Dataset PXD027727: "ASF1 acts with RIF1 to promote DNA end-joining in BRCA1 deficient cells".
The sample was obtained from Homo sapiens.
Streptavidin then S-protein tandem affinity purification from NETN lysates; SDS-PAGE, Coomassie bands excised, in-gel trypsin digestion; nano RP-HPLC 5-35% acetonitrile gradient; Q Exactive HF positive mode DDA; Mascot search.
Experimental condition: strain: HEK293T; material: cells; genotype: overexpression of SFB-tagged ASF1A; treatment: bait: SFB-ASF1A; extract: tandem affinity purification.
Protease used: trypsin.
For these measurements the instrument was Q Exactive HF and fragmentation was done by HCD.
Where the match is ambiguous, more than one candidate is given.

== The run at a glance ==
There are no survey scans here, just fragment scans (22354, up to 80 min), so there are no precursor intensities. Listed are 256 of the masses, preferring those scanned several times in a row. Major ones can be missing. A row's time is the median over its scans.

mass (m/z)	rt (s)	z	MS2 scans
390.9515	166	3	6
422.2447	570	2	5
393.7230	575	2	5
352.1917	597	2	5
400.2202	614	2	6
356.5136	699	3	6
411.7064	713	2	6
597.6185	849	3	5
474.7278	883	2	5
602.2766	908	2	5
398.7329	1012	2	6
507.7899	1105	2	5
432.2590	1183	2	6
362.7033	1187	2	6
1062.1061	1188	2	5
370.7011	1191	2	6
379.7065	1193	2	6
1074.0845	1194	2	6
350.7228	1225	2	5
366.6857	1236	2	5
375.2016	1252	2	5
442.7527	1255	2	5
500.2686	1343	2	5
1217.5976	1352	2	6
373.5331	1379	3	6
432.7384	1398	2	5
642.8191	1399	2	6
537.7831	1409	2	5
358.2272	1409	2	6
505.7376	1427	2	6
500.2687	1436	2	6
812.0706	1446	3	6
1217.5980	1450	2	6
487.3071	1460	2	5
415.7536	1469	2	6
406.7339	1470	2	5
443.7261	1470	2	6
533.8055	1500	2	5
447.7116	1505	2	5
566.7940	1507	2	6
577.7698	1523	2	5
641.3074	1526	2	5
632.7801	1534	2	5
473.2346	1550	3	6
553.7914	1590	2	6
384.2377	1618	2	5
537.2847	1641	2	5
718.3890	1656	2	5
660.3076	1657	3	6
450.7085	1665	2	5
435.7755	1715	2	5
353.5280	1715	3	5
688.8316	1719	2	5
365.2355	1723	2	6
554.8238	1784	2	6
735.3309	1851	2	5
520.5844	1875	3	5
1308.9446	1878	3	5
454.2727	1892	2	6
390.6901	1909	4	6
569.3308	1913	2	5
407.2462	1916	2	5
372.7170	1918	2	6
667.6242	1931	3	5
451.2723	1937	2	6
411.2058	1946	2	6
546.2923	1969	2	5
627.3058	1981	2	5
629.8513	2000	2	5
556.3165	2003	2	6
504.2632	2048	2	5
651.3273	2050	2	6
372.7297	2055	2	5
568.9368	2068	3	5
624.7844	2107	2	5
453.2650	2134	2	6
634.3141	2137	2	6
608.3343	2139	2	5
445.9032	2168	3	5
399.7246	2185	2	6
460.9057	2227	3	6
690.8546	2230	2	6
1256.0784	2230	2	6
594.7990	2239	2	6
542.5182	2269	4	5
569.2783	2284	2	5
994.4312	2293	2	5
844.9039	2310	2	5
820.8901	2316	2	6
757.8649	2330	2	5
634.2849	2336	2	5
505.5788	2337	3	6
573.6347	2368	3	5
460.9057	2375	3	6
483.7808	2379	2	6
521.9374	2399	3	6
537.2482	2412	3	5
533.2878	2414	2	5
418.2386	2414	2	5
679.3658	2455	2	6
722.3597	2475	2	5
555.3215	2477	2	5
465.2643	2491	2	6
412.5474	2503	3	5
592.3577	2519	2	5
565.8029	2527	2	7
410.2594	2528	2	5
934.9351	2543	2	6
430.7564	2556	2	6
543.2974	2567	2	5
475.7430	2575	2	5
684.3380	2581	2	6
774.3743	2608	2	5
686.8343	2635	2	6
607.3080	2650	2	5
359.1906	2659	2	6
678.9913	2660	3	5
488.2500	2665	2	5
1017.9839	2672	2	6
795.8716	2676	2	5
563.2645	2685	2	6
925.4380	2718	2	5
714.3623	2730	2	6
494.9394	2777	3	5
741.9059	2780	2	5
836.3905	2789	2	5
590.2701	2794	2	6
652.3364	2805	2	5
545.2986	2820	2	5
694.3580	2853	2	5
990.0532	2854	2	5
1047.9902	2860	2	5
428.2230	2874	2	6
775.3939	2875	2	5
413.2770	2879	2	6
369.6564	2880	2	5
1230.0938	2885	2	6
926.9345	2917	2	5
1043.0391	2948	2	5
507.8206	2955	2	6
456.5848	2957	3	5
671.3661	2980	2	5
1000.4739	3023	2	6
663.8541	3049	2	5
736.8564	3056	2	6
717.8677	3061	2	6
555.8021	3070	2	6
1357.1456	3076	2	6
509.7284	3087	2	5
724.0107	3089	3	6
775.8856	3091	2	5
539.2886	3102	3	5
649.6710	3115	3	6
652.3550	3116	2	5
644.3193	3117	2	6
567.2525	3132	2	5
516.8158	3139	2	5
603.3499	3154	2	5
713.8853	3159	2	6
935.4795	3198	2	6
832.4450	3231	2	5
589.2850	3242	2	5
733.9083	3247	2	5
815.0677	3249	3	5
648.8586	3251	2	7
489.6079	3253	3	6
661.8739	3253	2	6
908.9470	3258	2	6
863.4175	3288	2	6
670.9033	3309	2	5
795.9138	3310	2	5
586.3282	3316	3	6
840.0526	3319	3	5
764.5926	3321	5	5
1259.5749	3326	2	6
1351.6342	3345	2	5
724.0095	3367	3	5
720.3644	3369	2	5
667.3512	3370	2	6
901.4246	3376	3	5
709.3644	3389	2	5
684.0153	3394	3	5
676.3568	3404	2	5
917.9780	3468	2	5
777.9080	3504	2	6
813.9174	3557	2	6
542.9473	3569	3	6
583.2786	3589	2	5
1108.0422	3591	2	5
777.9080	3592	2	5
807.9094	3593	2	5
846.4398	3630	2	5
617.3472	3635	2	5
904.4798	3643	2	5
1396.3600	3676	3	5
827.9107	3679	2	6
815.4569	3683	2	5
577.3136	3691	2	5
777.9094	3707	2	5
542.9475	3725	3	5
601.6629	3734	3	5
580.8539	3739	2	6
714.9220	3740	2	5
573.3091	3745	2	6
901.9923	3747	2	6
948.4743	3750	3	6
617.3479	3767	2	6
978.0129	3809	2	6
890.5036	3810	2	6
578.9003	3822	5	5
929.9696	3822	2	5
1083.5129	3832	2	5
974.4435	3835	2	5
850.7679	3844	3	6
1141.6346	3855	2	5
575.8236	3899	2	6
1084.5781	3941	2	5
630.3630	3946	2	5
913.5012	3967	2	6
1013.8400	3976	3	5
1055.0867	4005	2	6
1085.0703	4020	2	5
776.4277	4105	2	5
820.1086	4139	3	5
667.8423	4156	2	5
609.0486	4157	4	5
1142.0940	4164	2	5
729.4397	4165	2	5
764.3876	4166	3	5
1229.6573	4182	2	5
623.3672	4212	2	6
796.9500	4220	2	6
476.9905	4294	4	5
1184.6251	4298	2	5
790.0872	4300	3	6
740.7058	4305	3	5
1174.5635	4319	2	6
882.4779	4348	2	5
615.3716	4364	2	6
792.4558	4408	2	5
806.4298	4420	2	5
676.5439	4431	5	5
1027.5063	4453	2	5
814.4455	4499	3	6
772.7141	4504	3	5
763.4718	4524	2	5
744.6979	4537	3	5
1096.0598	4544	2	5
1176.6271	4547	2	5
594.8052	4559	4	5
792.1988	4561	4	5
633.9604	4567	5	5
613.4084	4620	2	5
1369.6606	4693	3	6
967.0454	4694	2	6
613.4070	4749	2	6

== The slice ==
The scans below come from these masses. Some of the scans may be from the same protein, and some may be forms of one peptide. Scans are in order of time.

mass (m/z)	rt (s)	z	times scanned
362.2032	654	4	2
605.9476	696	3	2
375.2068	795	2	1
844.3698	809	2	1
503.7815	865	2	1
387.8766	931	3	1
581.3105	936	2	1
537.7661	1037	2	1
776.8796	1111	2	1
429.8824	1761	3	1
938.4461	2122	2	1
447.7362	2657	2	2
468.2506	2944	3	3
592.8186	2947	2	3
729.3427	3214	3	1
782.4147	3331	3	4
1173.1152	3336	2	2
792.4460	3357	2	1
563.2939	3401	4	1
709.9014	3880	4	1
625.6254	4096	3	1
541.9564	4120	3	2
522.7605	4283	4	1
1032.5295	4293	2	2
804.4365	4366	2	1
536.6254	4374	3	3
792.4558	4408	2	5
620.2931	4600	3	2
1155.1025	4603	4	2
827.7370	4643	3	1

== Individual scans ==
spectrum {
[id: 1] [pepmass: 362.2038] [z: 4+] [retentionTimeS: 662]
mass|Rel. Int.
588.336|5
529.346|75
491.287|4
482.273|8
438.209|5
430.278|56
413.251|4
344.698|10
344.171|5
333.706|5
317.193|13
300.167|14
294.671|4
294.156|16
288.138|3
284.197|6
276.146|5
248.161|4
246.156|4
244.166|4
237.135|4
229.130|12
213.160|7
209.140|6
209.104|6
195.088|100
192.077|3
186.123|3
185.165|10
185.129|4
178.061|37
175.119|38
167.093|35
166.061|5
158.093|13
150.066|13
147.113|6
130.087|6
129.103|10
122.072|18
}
Proposed sequence: VIAHGKDHPTAATK 0.90
From: Pyruvate carboxylase, mitochondrial (PC, P11498)
Peak assignments: 129.103 [y(1)-H2O]; 130.087 [y(1)-NH3]; 147.113 [y(1)]; 185.165 [a(2)]; 213.160 [b(2)]; 248.161 [y(2)]; 284.197 [b(3)]; 294.671 [y(6)++]; 491.287 [y(5)]; 588.336 [y(6)]
Likely interfering peptide: GHVIAAR (2+), giving 175.119 [y(1)]; 195.088 [b(2)]; 246.156 [y(2)]; 294.156 [b(3)]; 317.193 [y(3)]; 430.278 [y(4)]; 529.346 [y(5)]

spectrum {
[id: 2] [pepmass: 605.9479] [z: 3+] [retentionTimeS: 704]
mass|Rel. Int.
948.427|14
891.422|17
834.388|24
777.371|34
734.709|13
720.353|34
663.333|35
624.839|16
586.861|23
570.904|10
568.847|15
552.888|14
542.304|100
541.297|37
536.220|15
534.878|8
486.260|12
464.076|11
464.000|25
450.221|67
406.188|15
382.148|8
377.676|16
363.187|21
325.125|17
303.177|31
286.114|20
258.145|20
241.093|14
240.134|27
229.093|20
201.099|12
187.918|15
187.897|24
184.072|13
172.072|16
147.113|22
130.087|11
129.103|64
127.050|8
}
Proposed sequence: KEPGGGGGGGGGGGGGGGGVSSEK 0.99
From: Zinc finger protein 503 (ZNF503, Q96F45)
Peak assignments: 129.103 [y(1)-H2O]; 130.087 [y(1)-NH3]; 147.113 [y(1)]; 172.072 [GGG internal]; 229.093 [GGGG internal]; 240.134 [b(2)-H2O]; 258.145 [b(2)]; 363.187 [y(3)]; 377.676 [b(10)++]; 406.188 [b(11)++]; 450.221 [y(4)]; 663.333 [y(7)]; 720.353 [y(8)]; 777.371 [y(9)]; 834.388 [y(10)]; 891.422 [y(11)]; 948.427 [y(12)]

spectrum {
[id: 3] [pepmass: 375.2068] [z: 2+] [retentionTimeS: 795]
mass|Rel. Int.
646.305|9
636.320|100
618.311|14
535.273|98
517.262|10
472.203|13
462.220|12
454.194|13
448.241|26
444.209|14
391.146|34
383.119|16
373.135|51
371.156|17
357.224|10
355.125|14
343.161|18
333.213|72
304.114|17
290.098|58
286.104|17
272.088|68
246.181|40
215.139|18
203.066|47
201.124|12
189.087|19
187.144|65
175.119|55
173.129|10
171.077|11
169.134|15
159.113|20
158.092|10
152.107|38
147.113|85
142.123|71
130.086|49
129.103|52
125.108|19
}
Proposed sequence: LTSDSVK 0.99
From: Pyruvate carboxylase, mitochondrial (PC, P11498)
Peak assignments: 129.103 [y(1)-H2O]; 130.086 [y(1)-NH3]; 147.113 [y(1)]; 171.077 [TS-H2O internal]; 187.144 [a(2)]; 189.087 [TS internal]; 203.066 [SD internal]; 215.139 [b(2)]; 246.181 [y(2)]; 272.088 [SDS-H2O internal]; 286.104 [TSD-H2O internal]; 290.098 [SDS internal]; 304.114 [TSD internal]; 333.213 [y(3)]; 391.146 [TSDS internal]; 448.241 [y(4)]; 517.262 [y(5)-H2O]; 535.273 [y(5)]; 618.311 [y(6)-H2O]; 636.320 [y(6)]

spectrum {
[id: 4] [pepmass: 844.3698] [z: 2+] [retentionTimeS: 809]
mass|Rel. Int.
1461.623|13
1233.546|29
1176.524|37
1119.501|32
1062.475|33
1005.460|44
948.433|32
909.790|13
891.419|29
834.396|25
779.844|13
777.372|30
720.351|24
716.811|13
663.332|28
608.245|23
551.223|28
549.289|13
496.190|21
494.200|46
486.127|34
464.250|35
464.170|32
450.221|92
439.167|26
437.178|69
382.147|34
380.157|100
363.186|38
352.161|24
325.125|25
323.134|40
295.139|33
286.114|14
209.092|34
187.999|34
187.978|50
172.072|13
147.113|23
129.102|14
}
Against scan 2, the neutral mass is about 128.10 Da lighter. Recurring here: scan 2's y(3), y(4), y(7), y(8), y(9), y(10), y(11) and y(12).
Proposed sequence: EPGGGGGGGGGGGGGGGGVSSEK 0.99
From: Zinc finger protein 503 (ZNF503, Q96F45)
Peak assignments: 129.102 [y(1)-H2O]; 147.113 [y(1)]; 172.072 [GGG internal]; 209.092 [b(2)-H2O]; 323.134 [b(4)-H2O]; 363.186 [y(3)]; 380.157 [b(5)-H2O]; 437.178 [b(6)-H2O]; 450.221 [y(4)]; 494.200 [b(7)-H2O]; 549.289 [y(5)]; 551.223 [b(8)-H2O]; 608.245 [b(9)-H2O]; 663.332 [y(7)]; 720.351 [y(8)]; 777.372 [y(9)]; 779.844 [y(22)++]; 834.396 [y(10)]; 891.419 [y(11)]; 948.433 [y(12)]; 1005.460 [y(13)]; 1062.475 [y(14)]; 1119.501 [y(15)]; 1176.524 [y(16)]; 1233.546 [y(17)]; 1461.623 [y(21)]

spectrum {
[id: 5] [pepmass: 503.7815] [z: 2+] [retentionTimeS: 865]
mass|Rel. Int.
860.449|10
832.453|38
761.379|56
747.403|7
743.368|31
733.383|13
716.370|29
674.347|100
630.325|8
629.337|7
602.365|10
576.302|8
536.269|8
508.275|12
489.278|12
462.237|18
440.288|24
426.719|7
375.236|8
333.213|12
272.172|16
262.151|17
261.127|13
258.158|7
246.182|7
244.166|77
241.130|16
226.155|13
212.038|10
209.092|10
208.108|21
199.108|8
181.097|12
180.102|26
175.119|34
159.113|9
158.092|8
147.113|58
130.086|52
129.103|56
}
Compared with scan 3, this peptide measures about 257.15 Da heavier. Shared peaks include scan 3's y(1), y(2) and y(3).
Proposed sequence: TRLTSDSVK 0.99
From: Pyruvate carboxylase, mitochondrial (PC, P11498)
Peak assignments: 129.103 [y(1)-H2O]; 130.086 [y(1)-NH3]; 147.113 [y(1)]; 241.130 [b(2)-NH3]; 246.182 [y(2)]; 258.158 [b(2)]; 333.213 [y(3)]; 674.347 [b(6)]; 733.383 [a(7)]; 743.368 [b(7)-H2O]; 761.379 [b(7)]; 832.453 [a(8)]; 860.449 [b(8)]

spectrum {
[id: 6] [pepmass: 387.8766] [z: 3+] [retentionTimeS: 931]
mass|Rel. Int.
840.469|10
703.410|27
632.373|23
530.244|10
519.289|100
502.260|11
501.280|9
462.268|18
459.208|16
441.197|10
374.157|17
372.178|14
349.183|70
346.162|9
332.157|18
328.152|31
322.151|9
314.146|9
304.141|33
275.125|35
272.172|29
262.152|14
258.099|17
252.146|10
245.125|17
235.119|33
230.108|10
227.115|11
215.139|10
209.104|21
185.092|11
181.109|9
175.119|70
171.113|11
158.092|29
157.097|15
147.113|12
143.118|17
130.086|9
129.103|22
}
Proposed sequence: SPHHALGLSSR 0.99
From: Zinc finger protein 503 (ZNF503, Q96F45)
Peak assignments: 143.118 [LG-CO internal]; 157.097 [a(2)]; 158.092 [y(1)-NH3]; 171.113 [LG internal]; 175.119 [y(1)]; 181.109 [HA-CO internal]; 185.092 [b(2)]; 209.104 [HA internal]; 230.108 [b(4)++]; 235.119 [PH internal]; 245.125 [y(2)-NH3]; 262.152 [y(2)]; 275.125 [HH internal]; 304.141 [b(3)-H2O]; 322.151 [b(3)]; 332.157 [y(3)-NH3]; 346.162 [HHA internal]; 349.183 [y(3)]; 372.178 [PHH internal]; 441.197 [b(4)-H2O]; 459.208 [b(4)]; 462.268 [y(4)]; 501.280 [y(5)-H2O]; 502.260 [y(5)-NH3]; 519.289 [y(5)]; 530.244 [b(5)]; 632.373 [y(6)]; 703.410 [y(7)]; 840.469 [y(8)]

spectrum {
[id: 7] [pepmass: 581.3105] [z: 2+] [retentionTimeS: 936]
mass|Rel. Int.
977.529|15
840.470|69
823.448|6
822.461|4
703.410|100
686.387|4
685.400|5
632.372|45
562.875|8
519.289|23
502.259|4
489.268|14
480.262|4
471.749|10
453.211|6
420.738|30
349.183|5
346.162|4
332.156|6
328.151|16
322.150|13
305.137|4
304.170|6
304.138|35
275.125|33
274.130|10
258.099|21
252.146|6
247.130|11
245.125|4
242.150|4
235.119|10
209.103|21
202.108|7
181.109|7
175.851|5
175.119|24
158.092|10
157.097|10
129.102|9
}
Same neutral mass as scan 6, in a different charge state and at about the same time. Shared peaks include scan 6's b(3), y(1), y(3), y(5), y(6), y(7) and y(8).
Proposed sequence: SPHHALGLSSR 0.99
From: Zinc finger protein 503 (ZNF503, Q96F45)
Peak assignments: 157.097 [a(2)]; 158.092 [y(1)-NH3]; 175.119 [y(1)]; 181.109 [HA-CO internal]; 209.103 [HA internal]; 235.119 [PH internal]; 242.150 [ALG internal]; 245.125 [y(2)-NH3]; 247.130 [HH-CO internal]; 275.125 [HH internal]; 304.138 [b(3)-H2O]; 322.150 [b(3)]; 332.156 [y(3)-NH3]; 346.162 [HHA internal]; 349.183 [y(3)]; 420.738 [y(8)++]; 480.262 [y(9)-H2O++]; 489.268 [y(9)++]; 502.259 [y(5)-NH3]; 519.289 [y(5)]; 632.372 [y(6)]; 685.400 [y(7)-H2O]; 686.387 [y(7)-NH3]; 703.410 [y(7)]; 822.461 [y(8)-H2O]; 823.448 [y(8)-NH3]; 840.470 [y(8)]; 977.529 [y(9)]

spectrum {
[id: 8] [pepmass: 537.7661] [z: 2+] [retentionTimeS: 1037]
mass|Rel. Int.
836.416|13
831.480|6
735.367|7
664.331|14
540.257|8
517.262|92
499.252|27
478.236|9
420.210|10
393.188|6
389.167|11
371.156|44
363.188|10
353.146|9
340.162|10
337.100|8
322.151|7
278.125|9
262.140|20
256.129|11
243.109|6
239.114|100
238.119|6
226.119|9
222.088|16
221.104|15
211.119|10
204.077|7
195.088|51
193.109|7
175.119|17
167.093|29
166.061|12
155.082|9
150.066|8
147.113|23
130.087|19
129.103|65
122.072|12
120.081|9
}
Proposed sequence: THTAFPGTDK 0.99
From: Zinc finger protein 503 (ZNF503, Q96F45)
Peak assignments: 120.081 [imm(F)]; 129.103 [y(1)-H2O]; 130.087 [y(1)-NH3]; 147.113 [y(1)]; 155.082 [PG internal]; 211.119 [a(2)]; 221.104 [b(2)-H2O]; 238.119 [PGT-H2O internal]; 239.114 [b(2)]; 256.129 [PGT internal]; 262.140 [y(2)]; 322.151 [b(3)-H2O]; 340.162 [b(3)]; 363.188 [y(3)]; 371.156 [PGTD internal]; 393.188 [b(4)-H2O]; 420.210 [y(4)]; 478.236 [y(9)-H2O++]; 499.252 [y(5)-H2O]; 517.262 [y(5)]; 540.257 [b(5)-H2O]; 664.331 [y(6)]; 735.367 [y(7)]; 836.416 [y(8)]

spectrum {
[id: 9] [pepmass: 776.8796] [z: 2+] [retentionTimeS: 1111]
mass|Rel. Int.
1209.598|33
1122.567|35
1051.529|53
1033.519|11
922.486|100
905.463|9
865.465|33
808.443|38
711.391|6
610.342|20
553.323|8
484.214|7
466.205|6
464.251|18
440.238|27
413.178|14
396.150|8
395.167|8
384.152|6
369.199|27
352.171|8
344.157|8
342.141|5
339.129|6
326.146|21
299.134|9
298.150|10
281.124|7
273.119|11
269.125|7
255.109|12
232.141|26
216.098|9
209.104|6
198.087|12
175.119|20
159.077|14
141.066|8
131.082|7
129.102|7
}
Proposed sequence: GTGGASAEGGPTGLAHGR 0.99
From: Zinc finger protein 503 (ZNF503, Q96F45)
Peak assignments: 131.082 [a(2)]; 141.066 [b(2)-H2O]; 159.077 [b(2)]; 175.119 [y(1)]; 198.087 [b(3)-H2O]; 209.104 [AH internal]; 216.098 [b(3)]; 232.141 [y(2)]; 255.109 [b(4)-H2O]; 273.119 [b(4)]; 326.146 [b(5)-H2O]; 344.157 [b(5)]; 352.171 [y(3)-NH3]; 369.199 [y(3)]; 413.178 [b(6)-H2O]; 440.238 [y(4)]; 484.214 [b(7)-H2O]; 553.323 [y(5)]; 610.342 [y(6)]; 711.391 [y(7)]; 808.443 [y(8)]; 865.465 [y(9)]; 905.463 [y(10)-NH3]; 922.486 [y(10)]; 1033.519 [y(11)-H2O]; 1051.529 [y(11)]; 1122.567 [y(12)]; 1209.598 [y(13)]

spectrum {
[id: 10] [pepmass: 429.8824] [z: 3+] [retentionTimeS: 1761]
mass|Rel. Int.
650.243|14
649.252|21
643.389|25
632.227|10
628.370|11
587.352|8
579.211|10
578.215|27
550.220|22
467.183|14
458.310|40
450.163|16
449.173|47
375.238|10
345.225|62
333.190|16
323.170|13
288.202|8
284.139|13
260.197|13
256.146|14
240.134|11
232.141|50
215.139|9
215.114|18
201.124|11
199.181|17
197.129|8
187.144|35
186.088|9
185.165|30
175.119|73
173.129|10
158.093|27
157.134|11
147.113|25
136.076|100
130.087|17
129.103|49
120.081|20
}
Proposed sequence: QKADEAYLIGR + an aluminium ion in place of three protons (+23.958 Da) (site open) 0.90
From: Pyruvate carboxylase, mitochondrial (PC, P11498)
Peak assignments: 136.076 [imm(Y)]; 158.093 [y(1)-NH3]; 175.119 [y(1)]; 215.114 [y(2)-NH3]; 232.141 [y(2)]; 240.134 [b(2)-NH3]; 345.225 [y(3)]; 449.173 [b(4)-H2O]; 458.310 [y(4)]; 467.183 [b(4)]; 578.215 [b(5)-H2O]; 649.252 [b(6)-H2O]; 650.243 [b(6)-NH3]

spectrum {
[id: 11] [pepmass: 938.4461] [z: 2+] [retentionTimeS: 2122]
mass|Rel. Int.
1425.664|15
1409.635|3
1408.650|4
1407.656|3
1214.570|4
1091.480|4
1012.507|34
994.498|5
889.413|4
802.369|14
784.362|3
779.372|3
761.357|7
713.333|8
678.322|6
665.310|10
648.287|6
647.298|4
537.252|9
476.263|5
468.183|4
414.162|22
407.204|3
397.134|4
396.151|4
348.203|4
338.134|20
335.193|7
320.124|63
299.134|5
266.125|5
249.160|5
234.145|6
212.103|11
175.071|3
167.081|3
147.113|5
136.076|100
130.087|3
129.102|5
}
Proposed sequence: SSYLPNSDPLHQSDTSK 0.99
From: Ankyrin repeat domain-containing protein 17 (ANKRD17, O75179)
Peak assignments: 129.102 [y(1)-H2O]; 130.087 [y(1)-NH3]; 136.076 [imm(Y)]; 147.113 [y(1)]; 175.071 [b(2)]; 212.103 [PN internal]; 234.145 [y(2)]; 266.125 [HQ internal]; 299.134 [PNS internal]; 320.124 [b(3)-H2O]; 335.193 [y(3)]; 338.134 [b(3)]; 348.203 [PLH internal]; 414.162 [PNSD internal]; 468.183 [HQSD internal]; 476.263 [PLHQ internal]; 537.252 [y(5)]; 647.298 [y(6)-H2O]; 648.287 [y(6)-NH3]; 665.310 [y(6)]; 678.322 [PLHQSD internal]; 713.333 [y(13)++]; 761.357 [y(14)-NH3++]; 784.362 [y(7)-H2O]; 802.369 [y(7)]; 994.498 [y(9)-H2O]; 1012.507 [y(9)]; 1214.570 [y(11)]; 1407.656 [y(13)-H2O]; 1408.650 [b(13)-H2O]; 1409.635 [b(13)-NH3]; 1425.664 [y(13)]

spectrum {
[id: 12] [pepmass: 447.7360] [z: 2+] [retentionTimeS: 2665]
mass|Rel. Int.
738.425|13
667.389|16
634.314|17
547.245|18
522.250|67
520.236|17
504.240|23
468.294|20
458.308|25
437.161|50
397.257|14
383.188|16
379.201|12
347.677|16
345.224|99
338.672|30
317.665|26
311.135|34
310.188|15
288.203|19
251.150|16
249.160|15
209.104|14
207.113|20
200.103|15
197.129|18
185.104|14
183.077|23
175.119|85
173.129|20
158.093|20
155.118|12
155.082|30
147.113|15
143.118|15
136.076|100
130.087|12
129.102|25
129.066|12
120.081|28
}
Proposed sequence: SLPDLGLR + an aluminium ion in place of three protons (+23.958 Da) (site open) 0.90
From: Pyruvate carboxylase, mitochondrial (PC, P11498)
Peak assignments: 158.093 [y(1)-NH3]; 173.129 [a(2)]; 175.119 [y(1)]; 288.203 [y(2)]; 338.672 [y(6)-H2O++]; 345.224 [y(3)]; 347.677 [y(6)++]; 437.161 [b(4)]; 458.308 [y(4)]; 520.236 [PD(al)LGL internal]

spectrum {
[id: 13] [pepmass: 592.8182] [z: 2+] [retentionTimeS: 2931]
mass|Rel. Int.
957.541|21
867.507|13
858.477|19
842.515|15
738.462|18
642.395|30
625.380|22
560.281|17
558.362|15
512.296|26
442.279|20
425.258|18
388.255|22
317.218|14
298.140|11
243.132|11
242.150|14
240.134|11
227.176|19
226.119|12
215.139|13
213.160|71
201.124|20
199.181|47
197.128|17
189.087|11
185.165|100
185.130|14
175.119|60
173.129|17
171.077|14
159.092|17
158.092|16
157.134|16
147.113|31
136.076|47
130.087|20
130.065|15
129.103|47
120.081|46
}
Proposed sequence: TSEELLSHLR 0.99
From: Zinc finger protein 503 (ZNF503, Q96F45) (or a close relative)
Peak assignments: 158.092 [y(1)-NH3]; 171.077 [b(2)-H2O]; 175.119 [y(1)]; 189.087 [b(2)]; 425.258 [y(3)]; 512.296 [y(4)]; 625.380 [y(5)]; 738.462 [y(6)]; 867.507 [y(7)]

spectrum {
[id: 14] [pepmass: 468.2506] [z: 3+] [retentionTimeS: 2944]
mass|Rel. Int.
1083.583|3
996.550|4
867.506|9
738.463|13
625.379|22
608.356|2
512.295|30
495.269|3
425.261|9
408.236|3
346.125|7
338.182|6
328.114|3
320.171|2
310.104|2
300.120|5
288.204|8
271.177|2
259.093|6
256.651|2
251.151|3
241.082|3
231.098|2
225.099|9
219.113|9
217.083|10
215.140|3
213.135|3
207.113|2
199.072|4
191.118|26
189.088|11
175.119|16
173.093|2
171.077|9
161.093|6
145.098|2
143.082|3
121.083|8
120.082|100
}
Compared with scan 13, this peptide measures about 218.11 Da heavier. Recurring here: scan 13's y(1), y(3), y(4), y(5), y(6) and y(7).
Proposed sequence: FATSEELLSHLR 0.99
From: Zinc finger protein 503 (ZNF503, Q96F45) (or a close relative)
Peak assignments: 120.082 [imm(F)]; 121.083 [imm(F) iso1]; 145.098 [AT-CO internal]; 161.093 [TS-CO internal]; 171.077 [TS-H2O internal]; 173.093 [AT internal]; 175.119 [y(1)]; 189.088 [TS internal]; 191.118 [a(2)]; 199.072 [SE-H2O internal]; 213.135 [y(3)++]; 217.083 [SE internal]; 219.113 [b(2)]; 225.099 [SH internal]; 231.098 [EE-CO internal]; 241.082 [EE-H2O internal]; 251.151 [HL internal]; 256.651 [y(4)++]; 259.093 [EE internal]; 271.177 [y(2)-NH3]; 288.204 [y(2)]; 320.171 [LSH-H2O internal]; 328.114 [SEE-H2O internal]; 338.182 [LSH internal]; 346.125 [SEE internal]; 408.236 [y(3)-NH3]; 425.261 [y(3)]; 495.269 [y(4)-NH3]; 512.295 [y(4)]; 608.356 [y(5)-NH3]; 625.379 [y(5)]; 738.463 [y(6)]; 867.506 [y(7)]; 996.550 [y(8)]; 1083.583 [y(9)]

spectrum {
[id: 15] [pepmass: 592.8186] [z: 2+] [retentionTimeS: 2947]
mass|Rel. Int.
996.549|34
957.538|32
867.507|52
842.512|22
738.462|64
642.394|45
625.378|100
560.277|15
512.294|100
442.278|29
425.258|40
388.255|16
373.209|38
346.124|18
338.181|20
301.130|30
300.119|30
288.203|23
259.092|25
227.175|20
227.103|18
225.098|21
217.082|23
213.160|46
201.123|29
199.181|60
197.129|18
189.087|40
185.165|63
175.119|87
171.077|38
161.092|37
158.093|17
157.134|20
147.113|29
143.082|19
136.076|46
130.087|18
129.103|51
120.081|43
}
Same precursor as scan 13 and at about the same time. Shared peaks include that scan's b(2), y(1), y(3), y(4), y(5), y(6) and y(7).
Proposed sequence: TSEELLSHLR 0.99
From: Zinc finger protein 503 (ZNF503, Q96F45) (or a close relative)
Peak assignments: 158.093 [y(1)-NH3]; 161.092 [a(2)]; 171.077 [b(2)-H2O]; 175.119 [y(1)]; 189.087 [b(2)]; 199.181 [LL-CO internal]; 201.123 [LS internal]; 217.082 [SE internal]; 225.098 [SH internal]; 227.175 [LL internal]; 259.092 [EE internal]; 288.203 [y(2)]; 300.119 [b(3)-H2O]; 338.181 [LSH internal]; 346.124 [SEE internal]; 425.258 [y(3)]; 512.294 [y(4)]; 625.378 [y(5)]; 738.462 [y(6)]; 867.507 [y(7)]; 996.549 [y(8)]

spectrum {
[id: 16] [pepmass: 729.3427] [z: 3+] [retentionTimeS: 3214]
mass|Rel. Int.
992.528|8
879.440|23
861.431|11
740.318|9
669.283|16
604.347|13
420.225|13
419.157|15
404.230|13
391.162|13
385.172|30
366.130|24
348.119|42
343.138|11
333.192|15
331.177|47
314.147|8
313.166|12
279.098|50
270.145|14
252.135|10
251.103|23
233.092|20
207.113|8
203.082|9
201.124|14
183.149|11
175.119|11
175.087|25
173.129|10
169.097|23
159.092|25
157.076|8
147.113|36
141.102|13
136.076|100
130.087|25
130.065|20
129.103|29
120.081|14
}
Proposed sequence: no peptide assigned

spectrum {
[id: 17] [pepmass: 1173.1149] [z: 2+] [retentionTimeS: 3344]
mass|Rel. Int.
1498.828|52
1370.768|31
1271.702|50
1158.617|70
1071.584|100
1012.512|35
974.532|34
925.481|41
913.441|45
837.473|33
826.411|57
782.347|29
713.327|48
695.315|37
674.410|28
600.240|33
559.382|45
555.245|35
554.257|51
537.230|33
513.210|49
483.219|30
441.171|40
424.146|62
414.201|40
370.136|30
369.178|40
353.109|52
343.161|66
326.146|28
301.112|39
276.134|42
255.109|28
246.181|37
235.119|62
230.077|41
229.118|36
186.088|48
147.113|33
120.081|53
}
Proposed sequence: LDNASAFQGAVISPHYDSLLVK 0.99
From: Pyruvate carboxylase, mitochondrial (PC, P11498)
Peak assignments: 120.081 [imm(F)]; 147.113 [y(1)]; 186.088 [NA internal]; 229.118 [b(2)]; 230.077 [DN internal]; 235.119 [PH internal]; 246.181 [y(2)]; 276.134 [FQ internal]; 301.112 [DNA internal]; 343.161 [b(3)]; 414.201 [b(4)]; 483.219 [b(5)-H2O]; 513.210 [PHYD internal]; 554.257 [b(6)-H2O]; 555.245 [b(6)-NH3]; 559.382 [y(5)]; 600.240 [PHYDS internal]; 674.410 [y(6)]; 713.327 [PHYDSL internal]; 837.473 [y(7)]; 974.532 [y(8)]; 1071.584 [y(9)]; 1158.617 [y(10)]; 1271.702 [y(11)]; 1370.768 [y(12)]; 1498.828 [y(14)]

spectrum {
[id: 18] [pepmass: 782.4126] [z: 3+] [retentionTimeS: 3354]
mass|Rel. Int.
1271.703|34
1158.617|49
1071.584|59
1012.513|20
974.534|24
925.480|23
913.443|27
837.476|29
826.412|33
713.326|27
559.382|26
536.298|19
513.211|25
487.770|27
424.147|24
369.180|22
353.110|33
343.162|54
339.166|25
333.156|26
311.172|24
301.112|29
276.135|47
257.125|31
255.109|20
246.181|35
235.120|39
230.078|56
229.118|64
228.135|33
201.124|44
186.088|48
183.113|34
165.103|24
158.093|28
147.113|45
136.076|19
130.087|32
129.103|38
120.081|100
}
Same neutral mass as scan 17, in a different charge state and at about the same time. Recurring here: scan 17's y(1), y(2), y(5), y(7), y(8), y(9), y(10) and y(11).
Proposed sequence: LDNASAFQGAVISPHYDSLLVK 0.90
From: Pyruvate carboxylase, mitochondrial (PC, P11498)
Peak assignments: 120.081 [imm(F)]; 129.103 [y(1)-H2O]; 130.087 [y(1)-NH3]; 136.076 [imm(Y)]; 147.113 [y(1)]; 158.093 [NA-CO internal]; 186.088 [NA internal]; 201.124 [a(2)]; 228.135 [GAV internal]; 229.118 [b(2)]; 230.078 [DN internal]; 235.120 [PH internal]; 246.181 [y(2)]; 257.125 [QGA internal]; 276.135 [FQ internal]; 301.112 [DNA internal]; 333.156 [FQG internal]; 343.162 [b(3)]; 487.770 [y(8)++]; 513.211 [PHYD internal]; 536.298 [y(9)++]; 559.382 [y(5)]; 713.326 [PHYDSL internal]; 837.476 [y(7)]; 974.534 [y(8)]; 1071.584 [y(9)]; 1158.617 [y(10)]; 1271.703 [y(11)]

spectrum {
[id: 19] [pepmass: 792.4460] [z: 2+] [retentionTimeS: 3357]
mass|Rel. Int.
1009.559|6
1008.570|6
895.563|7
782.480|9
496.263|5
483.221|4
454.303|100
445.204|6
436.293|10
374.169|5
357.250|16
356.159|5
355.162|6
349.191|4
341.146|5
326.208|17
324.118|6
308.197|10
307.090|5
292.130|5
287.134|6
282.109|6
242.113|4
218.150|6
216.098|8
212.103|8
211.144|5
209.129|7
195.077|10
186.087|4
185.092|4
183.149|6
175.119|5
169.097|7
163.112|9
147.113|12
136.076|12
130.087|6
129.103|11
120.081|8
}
Proposed sequence: ASTNAMLISAGLPPLK 0.90
From: ATP-dependent RNA helicase DHX15 (DHX15, O43143)
Peak assignments: 129.103 [y(1)-H2O]; 130.087 [y(1)-NH3]; 147.113 [y(1)]; 183.149 [LP-CO internal]; 186.087 [NA internal]; 211.144 [LP internal]; 216.098 [TN internal]; 242.113 [b(3)-H2O]; 287.134 [TNA internal]; 308.197 [LPP internal]; 356.159 [b(4)-H2O]; 357.250 [y(3)]; 374.169 [b(4)]; 436.293 [y(4)-H2O]; 445.204 [b(5)]; 454.303 [y(4)]; 782.480 [y(8)]; 895.563 [y(9)]

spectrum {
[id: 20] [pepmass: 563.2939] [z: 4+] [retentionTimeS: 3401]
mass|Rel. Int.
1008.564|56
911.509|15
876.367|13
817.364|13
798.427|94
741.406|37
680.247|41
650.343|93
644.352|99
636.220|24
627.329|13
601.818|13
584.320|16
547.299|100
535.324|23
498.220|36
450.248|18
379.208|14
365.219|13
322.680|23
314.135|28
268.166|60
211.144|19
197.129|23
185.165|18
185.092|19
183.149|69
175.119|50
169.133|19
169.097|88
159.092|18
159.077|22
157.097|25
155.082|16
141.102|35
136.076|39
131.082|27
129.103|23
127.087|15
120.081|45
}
Proposed sequence: ASPSPTDPVVPAVPIGPPPAGFR, carrying an aluminium ion in place of three protons (+23.958 Da) at an undetermined site 0.90
From: Pyruvate carboxylase, mitochondrial (PC, P11498)
Peak assignments: 120.081 [imm(F)]; 127.087 [GP-CO internal]; 131.082 [a(2)]; 141.102 [PA-CO internal]; 155.082 [GP internal]; 157.097 [SP-CO internal]; 159.077 [b(2)]; 169.097 [PA internal]; 169.133 [PV-CO internal]; 175.119 [y(1)]; 183.149 [PI-CO internal]; 185.092 [SP internal]; 197.129 [PV internal]; 211.144 [PI internal]; 268.166 [VPA internal]; 322.680 [y(6)++]; 365.219 [PAVP internal]; 379.208 [y(3)]; 450.248 [y(4)]; 535.324 [PAVPIG internal]; 547.299 [y(5)]; 627.329 [y(6)-NH3]; 644.352 [y(6)]; 680.247 [b(7)]; 741.406 [y(7)]; 798.427 [y(8)]; 876.367 [b(9)]; 911.509 [y(9)]; 1008.564 [y(10)]

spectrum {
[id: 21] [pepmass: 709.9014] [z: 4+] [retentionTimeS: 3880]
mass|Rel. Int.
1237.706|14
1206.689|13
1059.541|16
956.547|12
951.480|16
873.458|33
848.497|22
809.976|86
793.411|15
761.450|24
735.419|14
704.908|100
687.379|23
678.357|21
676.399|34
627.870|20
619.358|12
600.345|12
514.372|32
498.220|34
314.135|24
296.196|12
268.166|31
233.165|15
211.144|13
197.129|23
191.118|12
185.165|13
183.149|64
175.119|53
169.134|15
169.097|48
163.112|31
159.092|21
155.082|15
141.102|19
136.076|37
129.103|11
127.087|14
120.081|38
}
Proposed sequence: ASPSPTDPVVPAVPIGPPPAGFRDILLR 0.90
From: Pyruvate carboxylase, mitochondrial (PC, P11498)
Peak assignments: 120.081 [imm(F)]; 127.087 [GP-CO internal]; 141.102 [PA-CO internal]; 155.082 [GP internal]; 169.097 [PA internal]; 169.134 [PV-CO internal]; 175.119 [y(1)]; 183.149 [PI-CO internal]; 197.129 [PV internal]; 211.144 [PI internal]; 268.166 [VPA internal]; 296.196 [PVV internal]; 314.135 [PTD internal]; 498.220 [PSPTD internal]; 514.372 [y(4)]; 619.358 [y(11)-NH3++]; 627.870 [y(11)++]; 676.399 [y(12)++]; 704.908 [y(13)++]; 761.450 [y(14)++]; 809.976 [y(15)++]; 951.480 [b(10)]; 1237.706 [y(11)-NH3]

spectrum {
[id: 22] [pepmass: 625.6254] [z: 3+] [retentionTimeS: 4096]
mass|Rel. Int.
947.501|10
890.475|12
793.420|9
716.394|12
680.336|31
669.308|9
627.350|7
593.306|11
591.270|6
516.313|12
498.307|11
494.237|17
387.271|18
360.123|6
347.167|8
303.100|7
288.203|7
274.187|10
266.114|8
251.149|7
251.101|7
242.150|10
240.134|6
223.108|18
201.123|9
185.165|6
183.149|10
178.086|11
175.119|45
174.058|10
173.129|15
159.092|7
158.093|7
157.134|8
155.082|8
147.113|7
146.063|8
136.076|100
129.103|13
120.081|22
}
Proposed sequence: YSLQYYM(ox)GLAEELVR, carrying an aluminium ion in place of three protons (+23.958 Da) at an undetermined site 0.40
From: Pyruvate carboxylase, mitochondrial (PC, P11498), if the peptide is right
Peak assignments: 136.076 [imm(Y)]; 158.093 [y(1)-NH3]; 173.129 [SL-CO internal]; 175.119 [y(1)]; 201.123 [SL internal]; 223.108 [a(2)]; 242.150 [LQ internal]; 251.101 [b(2)]; 274.187 [y(2)]; 387.271 [y(3)]; 498.307 [y(4)-H2O]; 516.313 [y(4)]; 669.308 [y(5)]

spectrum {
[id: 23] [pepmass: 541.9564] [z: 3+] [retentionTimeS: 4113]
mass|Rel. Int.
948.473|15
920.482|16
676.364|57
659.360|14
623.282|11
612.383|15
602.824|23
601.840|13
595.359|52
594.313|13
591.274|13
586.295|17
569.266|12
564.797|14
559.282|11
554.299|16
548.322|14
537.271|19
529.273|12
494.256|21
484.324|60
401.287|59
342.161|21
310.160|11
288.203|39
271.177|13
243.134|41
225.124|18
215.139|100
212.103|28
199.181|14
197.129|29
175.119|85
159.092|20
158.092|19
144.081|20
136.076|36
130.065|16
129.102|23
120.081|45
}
Proposed sequence: no reliable match

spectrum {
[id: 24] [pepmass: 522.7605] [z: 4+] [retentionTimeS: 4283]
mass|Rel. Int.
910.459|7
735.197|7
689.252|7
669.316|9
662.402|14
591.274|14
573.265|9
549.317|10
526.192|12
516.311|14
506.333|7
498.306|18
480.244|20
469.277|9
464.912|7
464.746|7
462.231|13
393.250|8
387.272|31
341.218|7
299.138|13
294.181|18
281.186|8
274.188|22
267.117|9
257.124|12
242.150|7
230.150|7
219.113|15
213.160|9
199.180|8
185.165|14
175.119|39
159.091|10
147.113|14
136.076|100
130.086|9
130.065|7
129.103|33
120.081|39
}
Proposed sequence: TKYSLQYYMGLAEELVR with an aluminium ion in place of three protons (+23.958 Da) (unlocalised) 0.90
From: Pyruvate carboxylase, mitochondrial (PC, P11498)
Peak assignments: 136.076 [imm(Y)]; 175.119 [y(1)]; 185.165 [LV-CO internal]; 213.160 [LV internal]; 230.150 [b(2)]; 242.150 [LQ internal]; 274.188 [y(2)]; 387.272 [y(3)]; 462.231 [b(4)-H2O]; 480.244 [b(4)]; 498.306 [y(4)-H2O]; 516.311 [y(4)]; 669.316 [y(5)]; 910.459 [y(8)]

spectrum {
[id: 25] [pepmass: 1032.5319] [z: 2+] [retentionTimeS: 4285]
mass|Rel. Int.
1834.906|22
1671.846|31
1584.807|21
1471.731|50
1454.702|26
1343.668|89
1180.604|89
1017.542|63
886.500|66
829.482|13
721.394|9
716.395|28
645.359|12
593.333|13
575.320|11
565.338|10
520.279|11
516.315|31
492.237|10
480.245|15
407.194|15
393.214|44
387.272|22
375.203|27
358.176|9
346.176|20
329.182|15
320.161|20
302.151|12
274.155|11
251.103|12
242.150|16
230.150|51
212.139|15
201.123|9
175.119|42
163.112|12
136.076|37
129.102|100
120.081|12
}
Relative to scan 24, the neutral mass is about 23.96 Da lighter. The peaks in common include scan 24's b(2), b(4), y(1), y(3) and y(4). Moved by the same mass: scan 24's y(5) to 645.359, y(8) to 886.500.
Proposed sequence: TKYSLQYYMGLAEELVR 0.99
From: Pyruvate carboxylase, mitochondrial (PC, P11498)
Peak assignments: 136.076 [imm(Y)]; 175.119 [y(1)]; 201.123 [SL internal]; 212.139 [b(2)-H2O]; 230.150 [b(2)]; 242.150 [LQ internal]; 251.103 [YS internal]; 302.151 [MGL internal]; 329.182 [SLQ internal]; 375.203 [b(3)-H2O]; 387.272 [y(3)]; 393.214 [b(3)]; 480.245 [b(4)]; 516.315 [y(4)]; 565.338 [a(5)]; 575.320 [b(5)-H2O]; 593.333 [b(5)]; 645.359 [y(5)]; 716.395 [y(6)]; 721.394 [b(6)]; 829.482 [y(7)]; 886.500 [y(8)]; 1017.542 [y(9)]; 1180.604 [y(10)]; 1343.668 [y(11)]; 1454.702 [y(12)-NH3]; 1471.731 [y(12)]; 1584.807 [y(13)]; 1671.846 [y(14)]; 1834.906 [y(15)]

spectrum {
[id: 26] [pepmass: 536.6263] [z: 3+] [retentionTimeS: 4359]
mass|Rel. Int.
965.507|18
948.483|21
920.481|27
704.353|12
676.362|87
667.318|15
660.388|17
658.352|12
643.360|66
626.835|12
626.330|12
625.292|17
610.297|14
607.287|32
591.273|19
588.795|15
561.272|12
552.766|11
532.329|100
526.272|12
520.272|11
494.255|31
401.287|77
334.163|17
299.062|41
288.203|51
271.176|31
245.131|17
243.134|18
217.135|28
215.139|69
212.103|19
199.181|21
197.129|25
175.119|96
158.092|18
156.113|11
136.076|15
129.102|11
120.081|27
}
Proposed sequence: no confident match

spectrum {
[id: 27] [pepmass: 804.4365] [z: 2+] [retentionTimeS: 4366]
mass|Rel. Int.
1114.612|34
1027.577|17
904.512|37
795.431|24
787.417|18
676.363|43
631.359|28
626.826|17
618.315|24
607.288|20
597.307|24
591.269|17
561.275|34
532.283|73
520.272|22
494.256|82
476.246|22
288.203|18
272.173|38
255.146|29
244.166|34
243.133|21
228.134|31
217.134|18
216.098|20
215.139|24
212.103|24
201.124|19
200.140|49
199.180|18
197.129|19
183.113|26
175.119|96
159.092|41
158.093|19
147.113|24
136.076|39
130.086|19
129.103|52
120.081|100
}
Proposed sequence: no peptide assigned

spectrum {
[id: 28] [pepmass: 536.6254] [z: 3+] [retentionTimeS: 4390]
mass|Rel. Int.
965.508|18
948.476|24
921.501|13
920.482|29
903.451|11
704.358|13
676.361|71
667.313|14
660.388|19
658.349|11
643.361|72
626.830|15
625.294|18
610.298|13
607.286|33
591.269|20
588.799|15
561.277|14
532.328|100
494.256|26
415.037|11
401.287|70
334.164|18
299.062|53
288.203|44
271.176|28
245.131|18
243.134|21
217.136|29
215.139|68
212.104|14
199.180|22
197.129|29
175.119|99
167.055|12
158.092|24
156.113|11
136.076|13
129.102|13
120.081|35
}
Proposed sequence: no confident match

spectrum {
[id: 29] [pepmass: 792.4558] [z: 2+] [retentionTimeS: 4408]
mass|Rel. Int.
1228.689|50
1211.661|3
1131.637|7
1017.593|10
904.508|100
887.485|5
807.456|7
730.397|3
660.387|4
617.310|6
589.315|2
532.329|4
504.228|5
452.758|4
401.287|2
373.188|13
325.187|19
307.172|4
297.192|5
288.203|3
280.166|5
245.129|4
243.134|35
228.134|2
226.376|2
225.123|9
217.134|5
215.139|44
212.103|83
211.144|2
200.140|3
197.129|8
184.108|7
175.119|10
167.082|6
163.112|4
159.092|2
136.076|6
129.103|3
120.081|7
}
Proposed sequence: ELIPNIPFQMLLR 0.99
From: Pyruvate carboxylase, mitochondrial (PC, P11498)
Peak assignments: 120.081 [imm(F)]; 175.119 [y(1)]; 184.108 [PN-CO internal]; 200.140 [NI-CO internal]; 211.144 [IP internal]; 212.103 [PN internal]; 215.139 [a(2)]; 217.134 [PF-CO internal]; 225.123 [b(2)-H2O]; 228.134 [NI internal]; 243.134 [b(2)]; 245.129 [PF internal]; 288.203 [y(2)]; 325.187 [IPN internal]; 373.188 [PFQ internal]; 401.287 [y(3)]; 452.758 [y(7)++]; 504.228 [PFQM internal]; 532.329 [y(4)]; 617.310 [PFQML internal]; 660.387 [y(5)]; 730.397 [PFQMLL internal]; 807.456 [y(6)]; 887.485 [y(7)-NH3]; 904.508 [y(7)]; 1017.593 [y(8)]; 1131.637 [y(9)]; 1211.661 [y(10)-NH3]; 1228.689 [y(10)]

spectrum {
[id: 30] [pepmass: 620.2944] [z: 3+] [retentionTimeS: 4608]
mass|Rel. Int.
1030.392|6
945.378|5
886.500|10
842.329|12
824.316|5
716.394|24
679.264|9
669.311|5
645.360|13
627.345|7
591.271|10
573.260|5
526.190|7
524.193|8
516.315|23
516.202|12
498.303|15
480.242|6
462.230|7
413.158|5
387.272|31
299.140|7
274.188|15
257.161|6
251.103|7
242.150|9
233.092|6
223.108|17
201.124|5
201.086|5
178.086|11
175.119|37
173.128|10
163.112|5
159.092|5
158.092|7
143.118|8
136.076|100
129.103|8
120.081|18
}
Proposed sequence: unassigned

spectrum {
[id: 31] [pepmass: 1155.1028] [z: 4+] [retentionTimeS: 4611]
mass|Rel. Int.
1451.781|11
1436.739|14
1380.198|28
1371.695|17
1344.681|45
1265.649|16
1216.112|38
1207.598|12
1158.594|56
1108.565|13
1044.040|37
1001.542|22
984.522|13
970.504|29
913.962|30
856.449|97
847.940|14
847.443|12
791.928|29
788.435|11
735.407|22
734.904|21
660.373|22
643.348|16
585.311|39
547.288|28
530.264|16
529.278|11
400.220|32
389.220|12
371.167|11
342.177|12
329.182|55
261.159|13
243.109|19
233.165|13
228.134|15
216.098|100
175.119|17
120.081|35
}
Proposed sequence: TNIAFLQNVLNNQQFLAGTVDTQFIDENPELFQLRPAQNR 0.90
From: Pyruvate carboxylase, mitochondrial (PC, P11498)
Peak assignments: 120.081 [imm(F)]; 175.119 [y(1)]; 216.098 [b(2)]; 228.134 [NI internal]; 233.165 [FL-CO internal]; 243.109 [QN internal]; 261.159 [FL internal]; 329.182 [b(3)]; 342.177 [QNV internal]; 371.167 [NQQ internal]; 389.220 [FLQ internal]; 400.220 [b(4)]; 529.278 [b(5)-H2O]; 530.264 [b(5)-NH3]; 547.288 [b(5)]; 585.311 [y(5)]; 643.348 [b(6)-NH3]; 660.373 [b(6)]; 734.904 [y(12)++]; 735.407 [y(12)++ iso1]; 788.435 [b(7)]; 791.928 [y(13)++]; 847.443 [y(14)-H2O++]; 847.940 [y(14)-NH3++]; 856.449 [y(14)++]; 913.962 [y(15)++]; 970.504 [y(16)++]; 984.522 [b(9)-NH3]; 1001.542 [b(9)]; 1044.040 [y(17)++]; 1158.594 [y(19)++]; 1207.598 [y(20)-NH3++]; 1216.112 [y(20)++]; 1265.649 [y(21)++]; 1344.681 [y(23)++]; 1380.198 [y(24)++]; 1436.739 [y(25)++]; 1451.781 [y(12)-NH3]

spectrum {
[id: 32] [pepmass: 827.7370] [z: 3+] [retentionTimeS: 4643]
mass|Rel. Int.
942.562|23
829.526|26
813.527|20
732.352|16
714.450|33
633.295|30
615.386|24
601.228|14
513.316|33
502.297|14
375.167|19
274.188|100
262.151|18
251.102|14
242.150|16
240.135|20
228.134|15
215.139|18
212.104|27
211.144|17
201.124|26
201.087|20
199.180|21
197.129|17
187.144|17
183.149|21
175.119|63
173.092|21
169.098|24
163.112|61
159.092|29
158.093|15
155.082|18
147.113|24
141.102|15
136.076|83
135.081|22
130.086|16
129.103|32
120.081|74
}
Proposed sequence: QDPNYLATMAMDGMEVVILDVR 0.90
From: DDB1- and CUL4-associated factor 7 (DCAF7, P61962)
Peak assignments: 136.076 [imm(Y)]; 158.093 [y(1)-NH3]; 175.119 [y(1)]; 274.188 [y(2)]; 375.167 [PNY internal]; 502.297 [y(4)]; 601.228 [b(5)-NH3]; 615.386 [y(5)]; 714.450 [y(6)]; 813.527 [y(7)]; 942.562 [y(8)]

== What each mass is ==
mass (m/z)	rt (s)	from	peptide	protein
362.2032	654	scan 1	VIAHGKDHPTAATK	PC
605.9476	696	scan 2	KEPGGGGGGGGGGGGGGGGVSSEK	ZNF503
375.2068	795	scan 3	LTSDSVK	PC
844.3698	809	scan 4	EPGGGGGGGGGGGGGGGGVSSEK	ZNF503
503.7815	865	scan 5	TRLTSDSVK	PC
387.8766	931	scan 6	SPHHALGLSSR	ZNF503
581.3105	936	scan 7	SPHHALGLSSR	ZNF503
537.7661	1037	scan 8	THTAFPGTDK	ZNF503
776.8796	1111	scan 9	GTGGASAEGGPTGLAHGR	ZNF503
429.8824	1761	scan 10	QKADEAYLIGR + an aluminium ion in place of three protons (+23.958 Da) (site open)	PC
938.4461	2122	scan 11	SSYLPNSDPLHQSDTSK	ANKRD17
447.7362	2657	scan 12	SLPDLGLR and an aluminium ion in place of three protons (+23.958 Da), position not fixed by the fragments	PC
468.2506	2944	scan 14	FATSEELLSHLR	ZNF503 (or a close relative)
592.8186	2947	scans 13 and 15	TSEELLSHLR	ZNF503 (or a close relative)
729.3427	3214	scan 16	unlabelled	-
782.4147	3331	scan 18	LDNASAFQGAVISPHYDSLLVK	PC
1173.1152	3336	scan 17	LDNASAFQGAVISPHYDSLLVK	PC
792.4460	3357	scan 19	ASTNAMLISAGLPPLK	DHX15
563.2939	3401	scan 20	ASPSPTDPVVPAVPIGPPPAGFR, carrying an aluminium ion in place of three protons (+23.958 Da) at an undetermined site	PC
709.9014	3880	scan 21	ASPSPTDPVVPAVPIGPPPAGFRDILLR	PC
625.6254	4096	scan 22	YSLQYYM(ox)GLAEELVR plus an aluminium ion in place of three protons (+23.958 Da), site not determined (only a guess)	PC, if the peptide is right
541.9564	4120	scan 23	unlabelled	-
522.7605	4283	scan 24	TKYSLQYYMGLAEELVR with an aluminium ion in place of three protons (+23.958 Da) (unlocalised)	PC
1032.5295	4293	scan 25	TKYSLQYYMGLAEELVR	PC
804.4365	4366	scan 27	unlabelled	-
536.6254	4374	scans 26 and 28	unlabelled	-
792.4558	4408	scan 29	ELIPNIPFQMLLR	PC
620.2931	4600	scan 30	unlabelled	-
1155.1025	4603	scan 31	TNIAFLQNVLNNQQFLAGTVDTQFIDENPELFQLRPAQNR	PC
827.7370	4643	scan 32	QDPNYLATMAMDGMEVVILDVR	DCAF7

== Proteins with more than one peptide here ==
- Scans 1, 3, 5, 10, 12, 17, 18, 20, 21, 24, 25, 29 and 31: 11 peptides of Pyruvate carboxylase, mitochondrial (PC, P11498). These scans cover residues 78-88, 289-297, 356-363, 407-442, 457-496, 520-547, 632-644 and 716-732 of its 1178 residues. Scan 22 may belong here too.
- Scans 2, 4, 6, 7, 8, 9, 13, 14 and 15: 7 peptides of Zinc finger protein 503 (ZNF503, Q96F45). These scans cover residues 186-209, 266-283, 529-550 and 591-601 of its 646 residues. 2 of the peptides could also come from a close relative.